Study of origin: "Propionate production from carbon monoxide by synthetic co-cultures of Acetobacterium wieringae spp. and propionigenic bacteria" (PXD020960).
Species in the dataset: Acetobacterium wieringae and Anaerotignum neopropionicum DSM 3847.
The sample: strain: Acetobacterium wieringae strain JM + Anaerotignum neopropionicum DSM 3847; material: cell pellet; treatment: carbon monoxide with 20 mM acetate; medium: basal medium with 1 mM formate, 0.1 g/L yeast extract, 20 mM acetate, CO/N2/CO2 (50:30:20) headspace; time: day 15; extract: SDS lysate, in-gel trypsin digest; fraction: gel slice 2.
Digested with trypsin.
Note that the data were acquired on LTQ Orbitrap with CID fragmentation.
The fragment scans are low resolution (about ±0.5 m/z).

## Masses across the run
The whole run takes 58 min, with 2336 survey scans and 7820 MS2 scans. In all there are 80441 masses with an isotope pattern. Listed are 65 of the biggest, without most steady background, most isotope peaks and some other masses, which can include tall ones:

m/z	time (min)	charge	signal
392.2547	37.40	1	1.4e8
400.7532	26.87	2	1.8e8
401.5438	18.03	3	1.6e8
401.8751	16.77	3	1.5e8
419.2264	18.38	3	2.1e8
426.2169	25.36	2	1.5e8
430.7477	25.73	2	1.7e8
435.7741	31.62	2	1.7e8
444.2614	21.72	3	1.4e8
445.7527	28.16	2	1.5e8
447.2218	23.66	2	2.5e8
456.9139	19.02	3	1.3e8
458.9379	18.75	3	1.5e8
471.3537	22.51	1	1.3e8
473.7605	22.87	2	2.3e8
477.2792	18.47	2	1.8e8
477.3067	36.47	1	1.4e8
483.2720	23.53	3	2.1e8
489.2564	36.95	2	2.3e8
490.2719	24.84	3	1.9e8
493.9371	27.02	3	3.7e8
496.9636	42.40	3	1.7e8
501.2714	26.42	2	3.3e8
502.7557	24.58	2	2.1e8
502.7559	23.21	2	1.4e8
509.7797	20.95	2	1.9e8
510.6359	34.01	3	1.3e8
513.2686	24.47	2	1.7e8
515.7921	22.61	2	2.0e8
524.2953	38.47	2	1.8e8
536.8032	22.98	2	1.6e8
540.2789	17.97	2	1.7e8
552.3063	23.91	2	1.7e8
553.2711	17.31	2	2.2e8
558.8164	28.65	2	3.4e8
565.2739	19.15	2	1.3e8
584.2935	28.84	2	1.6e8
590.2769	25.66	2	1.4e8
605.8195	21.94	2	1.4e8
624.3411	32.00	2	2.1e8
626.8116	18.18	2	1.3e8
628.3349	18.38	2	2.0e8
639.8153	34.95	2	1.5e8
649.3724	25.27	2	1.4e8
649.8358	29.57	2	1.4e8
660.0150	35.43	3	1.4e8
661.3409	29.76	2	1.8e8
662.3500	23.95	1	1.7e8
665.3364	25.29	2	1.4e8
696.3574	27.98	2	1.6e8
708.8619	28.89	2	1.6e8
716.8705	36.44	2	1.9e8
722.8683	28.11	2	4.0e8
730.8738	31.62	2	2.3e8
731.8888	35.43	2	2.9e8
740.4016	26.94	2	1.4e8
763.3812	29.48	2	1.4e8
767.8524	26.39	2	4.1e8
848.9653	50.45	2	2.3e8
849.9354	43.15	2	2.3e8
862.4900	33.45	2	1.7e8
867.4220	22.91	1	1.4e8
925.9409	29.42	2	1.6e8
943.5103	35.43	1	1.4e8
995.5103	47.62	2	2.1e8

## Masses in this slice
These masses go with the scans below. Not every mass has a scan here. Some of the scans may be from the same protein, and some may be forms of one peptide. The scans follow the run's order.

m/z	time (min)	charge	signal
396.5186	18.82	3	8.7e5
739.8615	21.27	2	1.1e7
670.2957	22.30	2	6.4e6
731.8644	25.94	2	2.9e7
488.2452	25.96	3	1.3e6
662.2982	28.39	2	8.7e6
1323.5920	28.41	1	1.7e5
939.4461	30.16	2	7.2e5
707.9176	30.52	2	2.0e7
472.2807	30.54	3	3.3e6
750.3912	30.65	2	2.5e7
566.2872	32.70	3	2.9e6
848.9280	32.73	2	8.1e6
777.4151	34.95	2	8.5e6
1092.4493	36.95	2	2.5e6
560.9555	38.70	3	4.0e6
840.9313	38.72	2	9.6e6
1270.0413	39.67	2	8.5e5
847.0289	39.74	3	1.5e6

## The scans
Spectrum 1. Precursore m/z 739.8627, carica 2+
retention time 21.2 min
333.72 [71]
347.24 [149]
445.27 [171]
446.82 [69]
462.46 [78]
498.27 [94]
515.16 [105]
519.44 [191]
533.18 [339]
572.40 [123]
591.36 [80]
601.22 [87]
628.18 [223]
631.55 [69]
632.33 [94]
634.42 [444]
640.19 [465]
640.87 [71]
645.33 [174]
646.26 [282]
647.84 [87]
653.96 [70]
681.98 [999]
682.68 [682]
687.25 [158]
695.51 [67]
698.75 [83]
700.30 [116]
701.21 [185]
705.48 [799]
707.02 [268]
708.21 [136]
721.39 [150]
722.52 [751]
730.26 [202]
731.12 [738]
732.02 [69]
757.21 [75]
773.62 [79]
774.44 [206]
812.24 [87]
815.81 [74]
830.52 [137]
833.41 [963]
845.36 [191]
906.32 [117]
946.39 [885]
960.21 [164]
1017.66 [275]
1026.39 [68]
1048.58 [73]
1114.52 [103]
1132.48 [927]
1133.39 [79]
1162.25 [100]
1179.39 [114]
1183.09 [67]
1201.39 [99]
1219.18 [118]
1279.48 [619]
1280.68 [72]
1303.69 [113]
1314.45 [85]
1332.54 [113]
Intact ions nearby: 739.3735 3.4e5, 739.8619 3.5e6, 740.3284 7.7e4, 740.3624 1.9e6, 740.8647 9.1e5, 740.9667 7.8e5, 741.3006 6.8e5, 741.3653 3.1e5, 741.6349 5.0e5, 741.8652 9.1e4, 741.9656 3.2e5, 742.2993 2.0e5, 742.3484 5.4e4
Peptide call: AQM[+15.9949]DALQADTASIK
Assignment confidence: very strong
Source protein: Copper amine oxidase-like N-terminal domain-containing protein (CLNEO_20600, A0A136WDV8, Anaerotignum neopropionicum)
Peak annotations: 347.24 = y3 or b3; 445.27 = b4-NH3; 515.16 = b5-H2O; 519.44 = y5; 533.18 = b5; 628.18 = b6-H2O; 634.42 = y6; 640.19 = y12++; 646.26 = b6; 687.25 = y7-H2O; 695.51 = y13-H2O++; 705.48 = y7; 731.12 = p-H2O++; 757.21 = b7-NH3; 774.44 = b7; 833.41 = y8; 845.36 = b8; 946.39 = y9; 960.21 = b9; 1017.66 = y10; 1114.52 = b11-H2O or y11-H2O; 1132.48 = y11 or b11; 1201.39 = b12-H2O; 1279.48 = y12; 1280.68 = y12 isotope; 1314.45 = b13-H2O; 1332.54 = b13

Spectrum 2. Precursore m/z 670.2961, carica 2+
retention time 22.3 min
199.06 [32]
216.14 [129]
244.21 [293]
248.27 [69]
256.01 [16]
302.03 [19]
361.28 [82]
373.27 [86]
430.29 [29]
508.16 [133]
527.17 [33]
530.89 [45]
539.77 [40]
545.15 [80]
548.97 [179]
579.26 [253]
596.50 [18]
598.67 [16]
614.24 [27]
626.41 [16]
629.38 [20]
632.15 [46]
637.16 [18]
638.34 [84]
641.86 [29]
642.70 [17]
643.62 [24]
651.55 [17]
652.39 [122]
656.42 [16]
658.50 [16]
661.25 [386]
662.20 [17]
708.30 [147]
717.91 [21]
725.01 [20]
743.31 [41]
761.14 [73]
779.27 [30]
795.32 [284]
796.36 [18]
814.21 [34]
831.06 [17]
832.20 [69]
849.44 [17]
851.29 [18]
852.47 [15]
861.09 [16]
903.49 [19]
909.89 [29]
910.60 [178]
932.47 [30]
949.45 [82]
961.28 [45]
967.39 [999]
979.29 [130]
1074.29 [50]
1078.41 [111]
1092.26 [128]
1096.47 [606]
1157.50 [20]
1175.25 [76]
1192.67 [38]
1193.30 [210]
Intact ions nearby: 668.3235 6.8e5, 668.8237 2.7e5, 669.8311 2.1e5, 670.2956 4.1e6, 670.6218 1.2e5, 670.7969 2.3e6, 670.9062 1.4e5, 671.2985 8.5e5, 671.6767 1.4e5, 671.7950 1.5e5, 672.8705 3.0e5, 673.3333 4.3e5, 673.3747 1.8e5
Peptide call: GWEGDSEAM[+15.9949]LTK
Assignment confidence: very strong
Source protein: Copper amine oxidase-like N-terminal domain-containing protein (CLNEO_20600, A0A136WDV8, Anaerotignum neopropionicum)
Peak annotations: 216.14 = a2; 244.21 = b2; 248.27 = y2; 361.28 = y3; 373.27 = b3; 430.29 = b4; 508.16 = y4; 527.17 = b5-H2O; 539.77 = y10-H2O++; 545.15 = b5; 548.97 = y10++; 579.26 = y5; 614.24 = b6-H2O; 632.15 = b6; 641.86 = y11++; 661.25 = p-H2O++; 708.30 = y6; 743.31 = b7-H2O; 761.14 = b7; 795.32 = y7; 796.36 = y7 isotope; 814.21 = b8-H2O; 832.20 = b8; 910.60 = y8; 949.45 = y9-H2O; 961.28 = b9-H2O; 967.39 = y9; 979.29 = b9; 1074.29 = b10-H2O; 1078.41 = y10-H2O; 1092.26 = b10; 1096.47 = y10; 1175.25 = b11-H2O; 1193.30 = b11

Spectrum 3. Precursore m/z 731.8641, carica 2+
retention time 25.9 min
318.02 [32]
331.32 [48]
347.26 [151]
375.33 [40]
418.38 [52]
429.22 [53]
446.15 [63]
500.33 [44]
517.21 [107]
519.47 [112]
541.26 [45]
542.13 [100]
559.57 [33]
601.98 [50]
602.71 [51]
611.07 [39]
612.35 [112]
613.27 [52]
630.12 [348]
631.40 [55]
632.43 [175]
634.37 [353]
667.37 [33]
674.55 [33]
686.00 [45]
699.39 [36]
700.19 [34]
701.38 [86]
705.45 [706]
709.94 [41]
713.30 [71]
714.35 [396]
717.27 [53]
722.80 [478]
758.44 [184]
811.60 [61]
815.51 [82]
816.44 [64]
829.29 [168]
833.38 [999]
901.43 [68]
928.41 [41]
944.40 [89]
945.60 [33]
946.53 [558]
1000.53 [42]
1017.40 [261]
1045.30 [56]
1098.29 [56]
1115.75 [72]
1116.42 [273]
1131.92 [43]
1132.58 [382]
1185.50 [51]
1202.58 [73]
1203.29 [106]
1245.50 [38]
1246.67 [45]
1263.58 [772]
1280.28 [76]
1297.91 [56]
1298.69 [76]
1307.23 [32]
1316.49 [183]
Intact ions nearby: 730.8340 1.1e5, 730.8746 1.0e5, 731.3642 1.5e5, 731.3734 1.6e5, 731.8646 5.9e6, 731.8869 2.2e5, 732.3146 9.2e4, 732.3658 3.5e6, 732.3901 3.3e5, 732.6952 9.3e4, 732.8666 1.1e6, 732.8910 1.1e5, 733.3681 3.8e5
Compared with scan 1, the neutral mass is about 16.00 Da lighter. Shared peaks include scan 1's y5, y6, y7, y8, y9 and y10. Shifted by that mass: that scan's b5 to 517.21, b6 to 630.12, b7 to 758.44, b8 to 829.29, b9 to 944.40.
Peptide call: AQMDALQADTASIK
Assignment confidence: very strong
Source protein: Copper amine oxidase-like N-terminal domain-containing protein (CLNEO_20600, A0A136WDV8, Anaerotignum neopropionicum)
Peak annotations: 331.32 = b3; 347.26 = y3; 418.38 = y4; 429.22 = b4-NH3; 446.15 = b4; 517.21 = b5; 519.47 = y5; 612.35 = b6-H2O; 630.12 = b6; 632.43 = y12++; 634.37 = y6; 705.45 = y7; 722.80 = p-H2O++; 758.44 = b7; 815.51 = y8-H2O; 829.29 = b8; 833.38 = y8; 928.41 = y9-H2O; 944.40 = b9; 945.60 = b9 isotope; 946.53 = y9; 1000.53 = y10-NH3; 1017.40 = y10; 1045.30 = b10; 1116.42 = b11; 1132.58 = y11; 1185.50 = b12-H2O; 1203.29 = b12; 1245.50 = y12-H2O; 1246.67 = y12-NH3; 1263.58 = y12; 1298.69 = b13-H2O; 1316.49 = b13

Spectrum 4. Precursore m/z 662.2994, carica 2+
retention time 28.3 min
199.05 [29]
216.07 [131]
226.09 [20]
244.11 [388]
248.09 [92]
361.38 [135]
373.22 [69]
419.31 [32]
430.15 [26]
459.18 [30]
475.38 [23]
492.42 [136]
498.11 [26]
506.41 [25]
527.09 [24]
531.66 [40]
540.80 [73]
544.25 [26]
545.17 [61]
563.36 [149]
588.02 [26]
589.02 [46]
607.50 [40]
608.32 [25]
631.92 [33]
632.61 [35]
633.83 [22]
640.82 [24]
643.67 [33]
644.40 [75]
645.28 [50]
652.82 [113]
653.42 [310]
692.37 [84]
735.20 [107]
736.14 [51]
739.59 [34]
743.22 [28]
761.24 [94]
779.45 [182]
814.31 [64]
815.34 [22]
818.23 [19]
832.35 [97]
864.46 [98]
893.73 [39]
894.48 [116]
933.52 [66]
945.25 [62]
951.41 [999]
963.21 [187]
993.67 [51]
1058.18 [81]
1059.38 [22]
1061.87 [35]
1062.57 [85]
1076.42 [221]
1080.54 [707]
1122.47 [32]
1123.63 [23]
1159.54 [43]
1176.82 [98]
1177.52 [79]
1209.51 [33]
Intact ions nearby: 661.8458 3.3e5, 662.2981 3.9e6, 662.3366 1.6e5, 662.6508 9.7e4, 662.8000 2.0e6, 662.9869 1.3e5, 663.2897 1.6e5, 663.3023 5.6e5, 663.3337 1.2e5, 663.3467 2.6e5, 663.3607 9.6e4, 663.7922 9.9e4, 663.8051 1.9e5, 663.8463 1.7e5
Relative to scan 2, this peptide measures about 15.99 Da lighter. Recurring here: scan 2's b2, b3, b4, b5, b7, b8, y2 and y3. Shifted by that mass: scan 2's b10 to 1076.42, b11 to 1177.52, y4 to 492.42, y5 to 563.36, y6 to 692.37.
Peptide call: GWEGDSEAMLTK
Assignment confidence: very strong
Source protein: Copper amine oxidase-like N-terminal domain-containing protein (CLNEO_20600, A0A136WDV8, Anaerotignum neopropionicum)
Peak annotations: 216.07 = a2; 226.09 = b2-H2O; 244.11 = b2; 248.09 = y2; 361.38 = y3; 373.22 = b3; 430.15 = b4; 475.38 = y4-NH3; 492.42 = y4; 540.80 = y10++; 545.17 = b5; 563.36 = y5; 653.42 = p-H2O++; 692.37 = y6; 743.22 = b7-H2O; 761.24 = b7; 779.45 = y7; 814.31 = b8-H2O; 815.34 = b8-H2O isotope; 832.35 = b8; 894.48 = y8; 933.52 = y9-H2O; 951.41 = y9; 1062.57 = y10-H2O; 1076.42 = b10; 1080.54 = y10; 1159.54 = b11-H2O; 1177.52 = b11

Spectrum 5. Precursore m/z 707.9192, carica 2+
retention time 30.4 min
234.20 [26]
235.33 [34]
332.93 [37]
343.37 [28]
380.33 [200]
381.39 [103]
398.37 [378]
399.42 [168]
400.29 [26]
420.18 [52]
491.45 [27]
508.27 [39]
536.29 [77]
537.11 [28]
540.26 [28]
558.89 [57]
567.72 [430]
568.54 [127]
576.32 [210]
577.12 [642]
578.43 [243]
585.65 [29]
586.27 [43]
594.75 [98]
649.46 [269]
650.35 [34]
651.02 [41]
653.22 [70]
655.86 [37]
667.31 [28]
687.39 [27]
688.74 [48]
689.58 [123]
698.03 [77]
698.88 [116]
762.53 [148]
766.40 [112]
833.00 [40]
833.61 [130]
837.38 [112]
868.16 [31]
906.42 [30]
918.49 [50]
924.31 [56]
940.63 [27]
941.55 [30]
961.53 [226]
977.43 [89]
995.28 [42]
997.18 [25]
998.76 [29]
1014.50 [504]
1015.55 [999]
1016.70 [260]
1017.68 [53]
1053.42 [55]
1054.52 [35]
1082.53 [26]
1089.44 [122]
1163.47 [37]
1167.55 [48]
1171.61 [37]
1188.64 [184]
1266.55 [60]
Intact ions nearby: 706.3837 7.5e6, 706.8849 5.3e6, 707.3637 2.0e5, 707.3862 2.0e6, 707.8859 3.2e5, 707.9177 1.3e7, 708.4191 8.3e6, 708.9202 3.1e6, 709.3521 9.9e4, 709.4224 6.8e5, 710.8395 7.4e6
Peptide call: LIVQQAIASASVSK
Assignment confidence: very strong
Source protein: Copper amine oxidase-like N-terminal domain-containing protein (CLNEO_20600, A0A136WDV8, Anaerotignum neopropionicum)
Peak annotations: 234.20 = y2; 420.18 = y4; 491.45 = y5; 578.43 = y6; 594.75 = y12++; 649.46 = y7; 650.35 = y7 isotope; 653.22 = b6; 698.88 = p-H2O++; 762.53 = y8; 766.40 = b7; 833.61 = y9; 837.38 = b8; 906.42 = b9-H2O; 961.53 = y10; 977.43 = b10-H2O; 1082.53 = b11; 1089.44 = y11; 1171.61 = y12-NH3; 1188.64 = y12

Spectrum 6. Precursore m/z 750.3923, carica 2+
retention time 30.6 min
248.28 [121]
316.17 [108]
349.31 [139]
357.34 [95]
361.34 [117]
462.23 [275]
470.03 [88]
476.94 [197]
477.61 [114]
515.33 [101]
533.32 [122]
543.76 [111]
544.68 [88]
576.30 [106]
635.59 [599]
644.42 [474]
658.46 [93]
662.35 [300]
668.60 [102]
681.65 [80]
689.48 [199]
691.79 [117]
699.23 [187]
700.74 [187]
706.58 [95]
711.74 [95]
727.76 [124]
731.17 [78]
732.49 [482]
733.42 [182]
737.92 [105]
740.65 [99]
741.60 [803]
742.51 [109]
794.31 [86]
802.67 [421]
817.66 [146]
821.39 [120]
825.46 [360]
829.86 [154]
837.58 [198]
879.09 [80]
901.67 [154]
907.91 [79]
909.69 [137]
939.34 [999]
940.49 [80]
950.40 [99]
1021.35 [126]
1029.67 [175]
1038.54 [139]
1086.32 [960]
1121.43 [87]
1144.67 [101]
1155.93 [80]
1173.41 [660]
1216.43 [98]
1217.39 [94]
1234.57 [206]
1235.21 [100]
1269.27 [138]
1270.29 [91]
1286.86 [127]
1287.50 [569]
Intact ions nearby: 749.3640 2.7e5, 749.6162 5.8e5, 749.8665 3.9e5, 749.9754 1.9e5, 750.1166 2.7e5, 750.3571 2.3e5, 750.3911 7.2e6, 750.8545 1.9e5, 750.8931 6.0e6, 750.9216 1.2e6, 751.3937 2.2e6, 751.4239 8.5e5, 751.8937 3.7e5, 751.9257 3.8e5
Peptide call: VLNSFNYEATITK
Assignment confidence: very strong
Source protein: Copper amine oxidase-like N-terminal domain-containing protein (CLNEO_20600, A0A136WDV8, Anaerotignum neopropionicum)
Peak annotations: 248.28 = y2; 361.34 = y3; 462.23 = y4; 515.33 = y5-H2O; 533.32 = y5; 543.76 = y9++; 644.42 = y11++; 662.35 = y6; 700.74 = y12++; 741.60 = p-H2O++; 821.39 = b7-NH3; 825.46 = y7; 939.34 = y8; 940.49 = y8 isotope; 950.40 = b8-NH3; 1021.35 = b9-NH3; 1038.54 = b9; 1086.32 = y9; 1121.43 = b10-H2O; 1173.41 = y10; 1234.57 = b11-H2O; 1287.50 = y11

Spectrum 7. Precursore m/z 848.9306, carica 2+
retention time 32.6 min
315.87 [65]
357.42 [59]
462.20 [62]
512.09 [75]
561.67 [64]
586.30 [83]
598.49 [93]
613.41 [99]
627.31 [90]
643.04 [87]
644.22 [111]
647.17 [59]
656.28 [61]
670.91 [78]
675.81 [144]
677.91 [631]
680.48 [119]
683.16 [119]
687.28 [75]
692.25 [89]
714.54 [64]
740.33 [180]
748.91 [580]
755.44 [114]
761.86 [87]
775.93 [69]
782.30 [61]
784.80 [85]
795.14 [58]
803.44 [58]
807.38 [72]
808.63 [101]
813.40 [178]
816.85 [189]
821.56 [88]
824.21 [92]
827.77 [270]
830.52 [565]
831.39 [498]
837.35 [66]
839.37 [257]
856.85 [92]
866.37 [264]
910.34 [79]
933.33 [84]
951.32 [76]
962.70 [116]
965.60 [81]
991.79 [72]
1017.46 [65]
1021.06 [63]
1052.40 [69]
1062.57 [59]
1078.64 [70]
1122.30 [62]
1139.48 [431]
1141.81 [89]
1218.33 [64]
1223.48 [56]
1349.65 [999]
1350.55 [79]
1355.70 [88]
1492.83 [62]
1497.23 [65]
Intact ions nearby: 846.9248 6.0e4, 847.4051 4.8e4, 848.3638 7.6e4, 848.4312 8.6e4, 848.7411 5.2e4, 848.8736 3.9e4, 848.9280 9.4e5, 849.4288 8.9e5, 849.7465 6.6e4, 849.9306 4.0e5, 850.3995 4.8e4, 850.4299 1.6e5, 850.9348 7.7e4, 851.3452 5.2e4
Peptide call: VTM[+15.9949]PISSVSVDAFEAK
Assignment confidence: very strong
Source protein: Copper amine oxidase-like N-terminal domain-containing protein (CLNEO_20600, A0A136WDV8, Anaerotignum neopropionicum)
Peak annotations: 627.31 = b6-H2O; 675.81 = y13++; 680.48 = y6; 748.91 = y14++; 803.44 = a8; 813.40 = b8-H2O; 866.37 = y8; 965.60 = y9; 1017.46 = b10; 1052.40 = y10; 1139.48 = y11; 1349.65 = y13

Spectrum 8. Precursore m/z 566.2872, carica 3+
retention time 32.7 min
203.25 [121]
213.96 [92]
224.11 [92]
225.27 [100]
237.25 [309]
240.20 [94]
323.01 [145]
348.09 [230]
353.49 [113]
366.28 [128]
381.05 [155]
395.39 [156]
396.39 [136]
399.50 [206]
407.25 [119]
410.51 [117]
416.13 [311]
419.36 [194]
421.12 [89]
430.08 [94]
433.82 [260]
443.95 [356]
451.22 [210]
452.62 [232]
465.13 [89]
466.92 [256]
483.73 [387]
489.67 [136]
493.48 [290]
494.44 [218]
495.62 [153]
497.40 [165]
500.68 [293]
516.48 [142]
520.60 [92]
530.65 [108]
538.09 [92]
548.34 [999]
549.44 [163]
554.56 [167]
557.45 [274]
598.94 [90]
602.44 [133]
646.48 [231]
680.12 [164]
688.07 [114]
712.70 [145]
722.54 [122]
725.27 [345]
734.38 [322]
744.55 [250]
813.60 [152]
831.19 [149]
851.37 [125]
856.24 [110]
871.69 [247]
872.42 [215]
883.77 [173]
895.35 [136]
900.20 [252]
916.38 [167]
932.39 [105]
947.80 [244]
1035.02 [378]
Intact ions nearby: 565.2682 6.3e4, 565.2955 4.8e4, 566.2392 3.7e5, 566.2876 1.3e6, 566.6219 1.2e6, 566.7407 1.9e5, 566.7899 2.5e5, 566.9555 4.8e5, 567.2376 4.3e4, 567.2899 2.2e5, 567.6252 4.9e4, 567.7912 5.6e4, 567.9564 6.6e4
Peptide call: VTM[+15.9949]PISSVSVDAFEAK
Assignment confidence: strong
Source protein: Copper amine oxidase-like N-terminal domain-containing protein (CLNEO_20600, A0A136WDV8, Anaerotignum neopropionicum)
Peak annotations: 348.09 = b3; 416.13 = b8++; 433.82 = y8++; 483.73 = y9++; 548.34 = y5-NH3; 549.44 = y5-NH3 isotope; 602.44 = b12++

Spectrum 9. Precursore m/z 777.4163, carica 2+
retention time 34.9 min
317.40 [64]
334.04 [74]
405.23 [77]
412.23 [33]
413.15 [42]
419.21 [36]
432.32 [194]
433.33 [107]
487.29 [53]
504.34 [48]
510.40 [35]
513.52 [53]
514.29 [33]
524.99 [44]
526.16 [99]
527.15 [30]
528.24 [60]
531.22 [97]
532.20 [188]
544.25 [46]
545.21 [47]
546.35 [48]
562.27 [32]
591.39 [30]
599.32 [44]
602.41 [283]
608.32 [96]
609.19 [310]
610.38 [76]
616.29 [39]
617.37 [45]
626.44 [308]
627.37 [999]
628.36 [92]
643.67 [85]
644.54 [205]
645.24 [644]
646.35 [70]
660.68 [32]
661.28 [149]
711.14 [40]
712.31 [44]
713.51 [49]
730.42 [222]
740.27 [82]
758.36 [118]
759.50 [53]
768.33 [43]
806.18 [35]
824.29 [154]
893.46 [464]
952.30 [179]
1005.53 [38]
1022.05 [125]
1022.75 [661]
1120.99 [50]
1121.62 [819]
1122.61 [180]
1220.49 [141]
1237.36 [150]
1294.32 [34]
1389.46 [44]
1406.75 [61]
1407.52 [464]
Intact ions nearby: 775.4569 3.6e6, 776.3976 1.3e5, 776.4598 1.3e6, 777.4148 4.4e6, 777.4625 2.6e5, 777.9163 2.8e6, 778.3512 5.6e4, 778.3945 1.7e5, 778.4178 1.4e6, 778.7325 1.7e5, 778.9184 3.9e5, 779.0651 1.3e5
Peptide call: LGYVVEYQAVDGLK
Assignment confidence: very strong
Source protein: Copper amine oxidase-like N-terminal domain-containing protein (CLNEO_20600, A0A136WDV8, Anaerotignum neopropionicum)
Peak annotations: 334.04 = b3; 405.23 = a4; 432.32 = y4; 504.34 = a5; 531.22 = y5; 532.20 = b5; 602.41 = y6; 661.28 = b6; 712.31 = y7-H2O; 730.42 = y7; 768.33 = p-H2O++; 824.29 = b7; 893.46 = y8; 952.30 = b8; 1022.75 = y9; 1121.62 = y10; 1220.49 = y11 or b11-NH3; 1237.36 = b11; 1407.52 = b13

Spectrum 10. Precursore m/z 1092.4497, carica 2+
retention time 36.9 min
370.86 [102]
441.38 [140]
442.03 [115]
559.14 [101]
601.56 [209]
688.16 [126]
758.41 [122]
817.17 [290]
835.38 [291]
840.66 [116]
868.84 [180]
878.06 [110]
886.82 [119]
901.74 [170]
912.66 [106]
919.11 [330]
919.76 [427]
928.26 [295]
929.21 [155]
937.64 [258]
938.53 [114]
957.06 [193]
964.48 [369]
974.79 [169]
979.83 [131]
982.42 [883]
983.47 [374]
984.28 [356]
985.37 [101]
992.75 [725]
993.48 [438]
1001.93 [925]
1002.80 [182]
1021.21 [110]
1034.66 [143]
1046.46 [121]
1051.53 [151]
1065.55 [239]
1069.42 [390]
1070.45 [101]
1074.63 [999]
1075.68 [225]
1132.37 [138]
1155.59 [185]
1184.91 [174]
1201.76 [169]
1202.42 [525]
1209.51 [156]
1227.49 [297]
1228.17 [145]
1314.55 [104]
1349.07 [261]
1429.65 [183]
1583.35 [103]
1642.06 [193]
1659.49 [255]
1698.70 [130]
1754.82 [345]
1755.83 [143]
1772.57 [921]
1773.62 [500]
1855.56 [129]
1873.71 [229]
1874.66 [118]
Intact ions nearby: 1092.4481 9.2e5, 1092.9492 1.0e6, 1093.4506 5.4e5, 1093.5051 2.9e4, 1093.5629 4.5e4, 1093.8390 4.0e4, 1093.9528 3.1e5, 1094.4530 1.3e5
Peptide call: ERAEDSFFSGTSDDDITEY
Assignment confidence: very strong
Source protein: Copper amine oxidase-like N-terminal domain-containing protein (CLNEO_20600, A0A136WDV8, Anaerotignum neopropionicum)
Peak annotations: 688.16 = b6; 835.38 = b7; 886.82 = b16++; 964.48 = b8-H2O; 982.42 = b8; 983.47 = b8 isotope; 1001.93 = b18++; 1069.42 = b9; 1070.45 = b9 isotope; 1202.42 = y11; 1209.51 = b11-H2O; 1227.49 = b11; 1314.55 = b12; 1429.65 = b13; 1659.49 = b15; 1698.70 = y15; 1772.57 = b16; 1773.62 = b16 isotope; 1873.71 = b17; 1874.66 = b17 isotope

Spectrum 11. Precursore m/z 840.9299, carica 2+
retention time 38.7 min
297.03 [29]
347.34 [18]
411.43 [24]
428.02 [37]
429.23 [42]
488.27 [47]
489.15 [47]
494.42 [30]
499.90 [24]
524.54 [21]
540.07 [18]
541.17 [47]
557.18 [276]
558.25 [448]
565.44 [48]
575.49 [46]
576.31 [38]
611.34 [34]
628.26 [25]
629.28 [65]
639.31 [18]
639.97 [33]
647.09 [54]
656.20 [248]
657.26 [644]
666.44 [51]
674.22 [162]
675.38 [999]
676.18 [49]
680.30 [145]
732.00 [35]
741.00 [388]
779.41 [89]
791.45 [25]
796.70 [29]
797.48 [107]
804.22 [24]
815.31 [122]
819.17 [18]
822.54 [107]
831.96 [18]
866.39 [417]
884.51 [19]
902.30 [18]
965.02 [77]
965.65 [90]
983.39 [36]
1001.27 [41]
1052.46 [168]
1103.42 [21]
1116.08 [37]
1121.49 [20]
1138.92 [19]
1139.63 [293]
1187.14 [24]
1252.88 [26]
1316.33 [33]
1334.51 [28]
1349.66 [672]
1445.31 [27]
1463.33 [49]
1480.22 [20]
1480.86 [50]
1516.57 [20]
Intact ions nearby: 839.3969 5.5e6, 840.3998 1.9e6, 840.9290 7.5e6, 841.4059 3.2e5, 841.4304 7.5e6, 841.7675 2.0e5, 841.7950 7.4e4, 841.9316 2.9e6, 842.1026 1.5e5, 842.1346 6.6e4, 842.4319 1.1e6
Compared with scan 7, this peptide measures about 16.00 Da lighter. The peaks in common include scan 7's y6, y8, y9, y10, y11, y13 and y13++. Moved by the same mass, divided by the ion's charge: scan 7's y14++ to 741.00.
Peptide call: VTMPISSVSVDAFEAK
Assignment confidence: very strong
Source protein: Copper amine oxidase-like N-terminal domain-containing protein (CLNEO_20600, A0A136WDV8, Anaerotignum neopropionicum)
Peak annotations: 429.23 = b4; 494.42 = y4; 565.44 = y5; 611.34 = b6-H2O; 629.28 = b6; 675.38 = y13++; 680.30 = y6; 741.00 = y14++; 779.41 = y7; 791.45 = y15++; 797.48 = b8-H2O; 815.31 = b8; 866.39 = y8; 884.51 = b9-H2O; 902.30 = b9; 965.65 = y9; 983.39 = b10-H2O; 1052.46 = y10; 1121.49 = y11-H2O; 1139.63 = y11; 1334.51 = b13; 1349.66 = y13; 1480.86 = y14; 1516.57 = b15-H2O

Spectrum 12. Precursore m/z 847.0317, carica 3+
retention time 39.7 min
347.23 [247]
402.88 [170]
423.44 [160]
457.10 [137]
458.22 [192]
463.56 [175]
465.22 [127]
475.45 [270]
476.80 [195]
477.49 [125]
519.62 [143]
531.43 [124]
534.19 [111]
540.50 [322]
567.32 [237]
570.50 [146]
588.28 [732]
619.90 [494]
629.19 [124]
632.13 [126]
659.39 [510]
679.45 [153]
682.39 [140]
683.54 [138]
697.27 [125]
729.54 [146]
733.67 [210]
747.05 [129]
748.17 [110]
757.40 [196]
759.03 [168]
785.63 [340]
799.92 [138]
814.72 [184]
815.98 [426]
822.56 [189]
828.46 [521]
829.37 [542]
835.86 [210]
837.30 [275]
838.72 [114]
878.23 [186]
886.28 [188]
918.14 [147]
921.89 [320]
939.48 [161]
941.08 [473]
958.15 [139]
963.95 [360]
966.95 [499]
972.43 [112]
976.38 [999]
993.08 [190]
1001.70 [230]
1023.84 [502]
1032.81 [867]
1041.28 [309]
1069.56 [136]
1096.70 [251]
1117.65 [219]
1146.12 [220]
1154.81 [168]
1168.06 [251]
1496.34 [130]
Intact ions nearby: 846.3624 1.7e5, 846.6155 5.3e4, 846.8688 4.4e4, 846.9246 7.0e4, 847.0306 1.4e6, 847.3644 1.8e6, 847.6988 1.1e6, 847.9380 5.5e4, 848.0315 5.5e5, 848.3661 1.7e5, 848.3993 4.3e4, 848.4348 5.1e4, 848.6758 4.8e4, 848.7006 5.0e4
Peptide call: AEDSFFSGTSDDDITEYAIQDGR
Assignment confidence: strong
Source protein: Copper amine oxidase-like N-terminal domain-containing protein (CLNEO_20600, A0A136WDV8, Anaerotignum neopropionicum)
Peak annotations: 347.23 = y3; 458.22 = y4-NH3; 475.45 = y4; 588.28 = y5; 659.39 = y6; 697.27 = b6; 747.05 = y13-H2O++; 822.56 = y7; 921.89 = y17++; 941.08 = b17++; 976.38 = b18++; 1023.84 = b19-H2O++; 1032.81 = b19++; 1154.81 = b21++

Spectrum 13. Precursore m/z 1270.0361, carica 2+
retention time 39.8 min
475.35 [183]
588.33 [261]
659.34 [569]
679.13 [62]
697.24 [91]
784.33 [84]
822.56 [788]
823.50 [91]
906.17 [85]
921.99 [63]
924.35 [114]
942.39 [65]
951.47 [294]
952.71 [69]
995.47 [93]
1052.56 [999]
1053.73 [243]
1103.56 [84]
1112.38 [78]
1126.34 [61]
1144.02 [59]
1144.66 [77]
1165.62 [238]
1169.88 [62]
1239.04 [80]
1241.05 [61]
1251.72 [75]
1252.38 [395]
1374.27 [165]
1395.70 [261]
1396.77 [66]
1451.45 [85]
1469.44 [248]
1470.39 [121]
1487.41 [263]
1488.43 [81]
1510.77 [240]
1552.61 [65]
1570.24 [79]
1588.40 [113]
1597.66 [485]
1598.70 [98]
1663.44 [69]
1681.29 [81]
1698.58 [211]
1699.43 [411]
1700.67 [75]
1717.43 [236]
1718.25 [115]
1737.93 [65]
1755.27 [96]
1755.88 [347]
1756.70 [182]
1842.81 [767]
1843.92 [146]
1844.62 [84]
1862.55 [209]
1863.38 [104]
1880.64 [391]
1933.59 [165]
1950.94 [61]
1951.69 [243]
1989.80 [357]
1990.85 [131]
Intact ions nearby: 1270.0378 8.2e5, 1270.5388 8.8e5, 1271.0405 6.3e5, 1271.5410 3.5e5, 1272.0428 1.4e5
The same neutral mass as scan 12, in a different charge state and at about the same time. The peaks in common include scan 12's b6, y4, y5, y6, y7 and y17++.
Peptide call: AEDSFFSGTSDDDITEYAIQDGR
Assignment confidence: very strong
Source protein: Copper amine oxidase-like N-terminal domain-containing protein (CLNEO_20600, A0A136WDV8, Anaerotignum neopropionicum)
Peak annotations: 475.35 = y4; 588.33 = y5; 659.34 = y6; 679.13 = b6-H2O; 697.24 = b6; 784.33 = b7; 822.56 = y7; 823.50 = y7 isotope; 921.99 = y17++; 924.35 = b9-H2O; 942.39 = b9; 951.47 = y8; 995.47 = y18++; 1052.56 = y9; 1053.73 = y9 isotope; 1103.56 = y20-H2O++; 1112.38 = y20++; 1126.34 = b11-H2O; 1144.66 = b11; 1165.62 = y10; 1169.88 = y21++; 1374.27 = b13; 1395.70 = y12; 1396.77 = y12 isotope; 1469.44 = b14-H2O; 1470.39 = b14-H2O isotope; 1487.41 = b14; 1488.43 = b14 isotope; 1510.77 = y13; 1588.40 = b15; 1597.66 = y14; 1598.70 = y14 isotope; 1698.58 = y15; 1737.93 = y16-H2O; 1755.88 = y16; 1756.70 = y16 isotope; 1842.81 = y17; 1843.92 = y17 isotope; 1862.55 = b17-H2O; 1863.38 = b17-H2O isotope; 1880.64 = b17; 1933.59 = b18-H2O; 1951.69 = b18; 1989.80 = y18; 1990.85 = y18 isotope

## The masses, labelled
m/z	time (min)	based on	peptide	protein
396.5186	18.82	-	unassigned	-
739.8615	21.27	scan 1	AQM[+15.9949]DALQADTASIK	Copper amine oxidase-like N-terminal domain-containing protein (A0A136WDV8)
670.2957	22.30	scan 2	GWEGDSEAM[+15.9949]LTK	Copper amine oxidase-like N-terminal domain-containing protein (A0A136WDV8)
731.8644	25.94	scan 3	AQMDALQADTASIK	Copper amine oxidase-like N-terminal domain-containing protein (A0A136WDV8)
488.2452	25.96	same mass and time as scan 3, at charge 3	AQMDALQADTASIK	Copper amine oxidase-like N-terminal domain-containing protein (A0A136WDV8)
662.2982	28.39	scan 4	GWEGDSEAMLTK	Copper amine oxidase-like N-terminal domain-containing protein (A0A136WDV8)
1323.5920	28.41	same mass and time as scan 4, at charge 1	GWEGDSEAMLTK	Copper amine oxidase-like N-terminal domain-containing protein (A0A136WDV8)
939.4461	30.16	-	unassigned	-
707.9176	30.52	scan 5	LIVQQAIASASVSK	Copper amine oxidase-like N-terminal domain-containing protein (A0A136WDV8)
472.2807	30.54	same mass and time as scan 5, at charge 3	LIVQQAIASASVSK	Copper amine oxidase-like N-terminal domain-containing protein (A0A136WDV8)
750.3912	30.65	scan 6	VLNSFNYEATITK	Copper amine oxidase-like N-terminal domain-containing protein (A0A136WDV8)
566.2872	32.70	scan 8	VTM[+15.9949]PISSVSVDAFEAK	Copper amine oxidase-like N-terminal domain-containing protein (A0A136WDV8)
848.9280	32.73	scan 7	VTM[+15.9949]PISSVSVDAFEAK	Copper amine oxidase-like N-terminal domain-containing protein (A0A136WDV8)
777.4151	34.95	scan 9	LGYVVEYQAVDGLK	Copper amine oxidase-like N-terminal domain-containing protein (A0A136WDV8)
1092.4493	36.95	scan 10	ERAEDSFFSGTSDDDITEY	Copper amine oxidase-like N-terminal domain-containing protein (A0A136WDV8)
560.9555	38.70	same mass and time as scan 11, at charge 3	VTMPISSVSVDAFEAK	Copper amine oxidase-like N-terminal domain-containing protein (A0A136WDV8)
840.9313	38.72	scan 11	VTMPISSVSVDAFEAK	Copper amine oxidase-like N-terminal domain-containing protein (A0A136WDV8)
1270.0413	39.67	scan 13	AEDSFFSGTSDDDITEYAIQDGR	Copper amine oxidase-like N-terminal domain-containing protein (A0A136WDV8)
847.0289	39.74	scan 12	AEDSFFSGTSDDDITEYAIQDGR	Copper amine oxidase-like N-terminal domain-containing protein (A0A136WDV8)

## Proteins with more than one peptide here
- Scans 1, 2, 3, 4, 5, 6, 7, 8, 9, 10, 11, 12 and 13: 8 peptides of Copper amine oxidase-like N-terminal domain-containing protein (CLNEO_20600, A0A136WDV8, Anaerotignum neopropionicum). These scans cover residues 285-298, 306-332, 368-383, 402-438 and 493-506 of its 512 residues.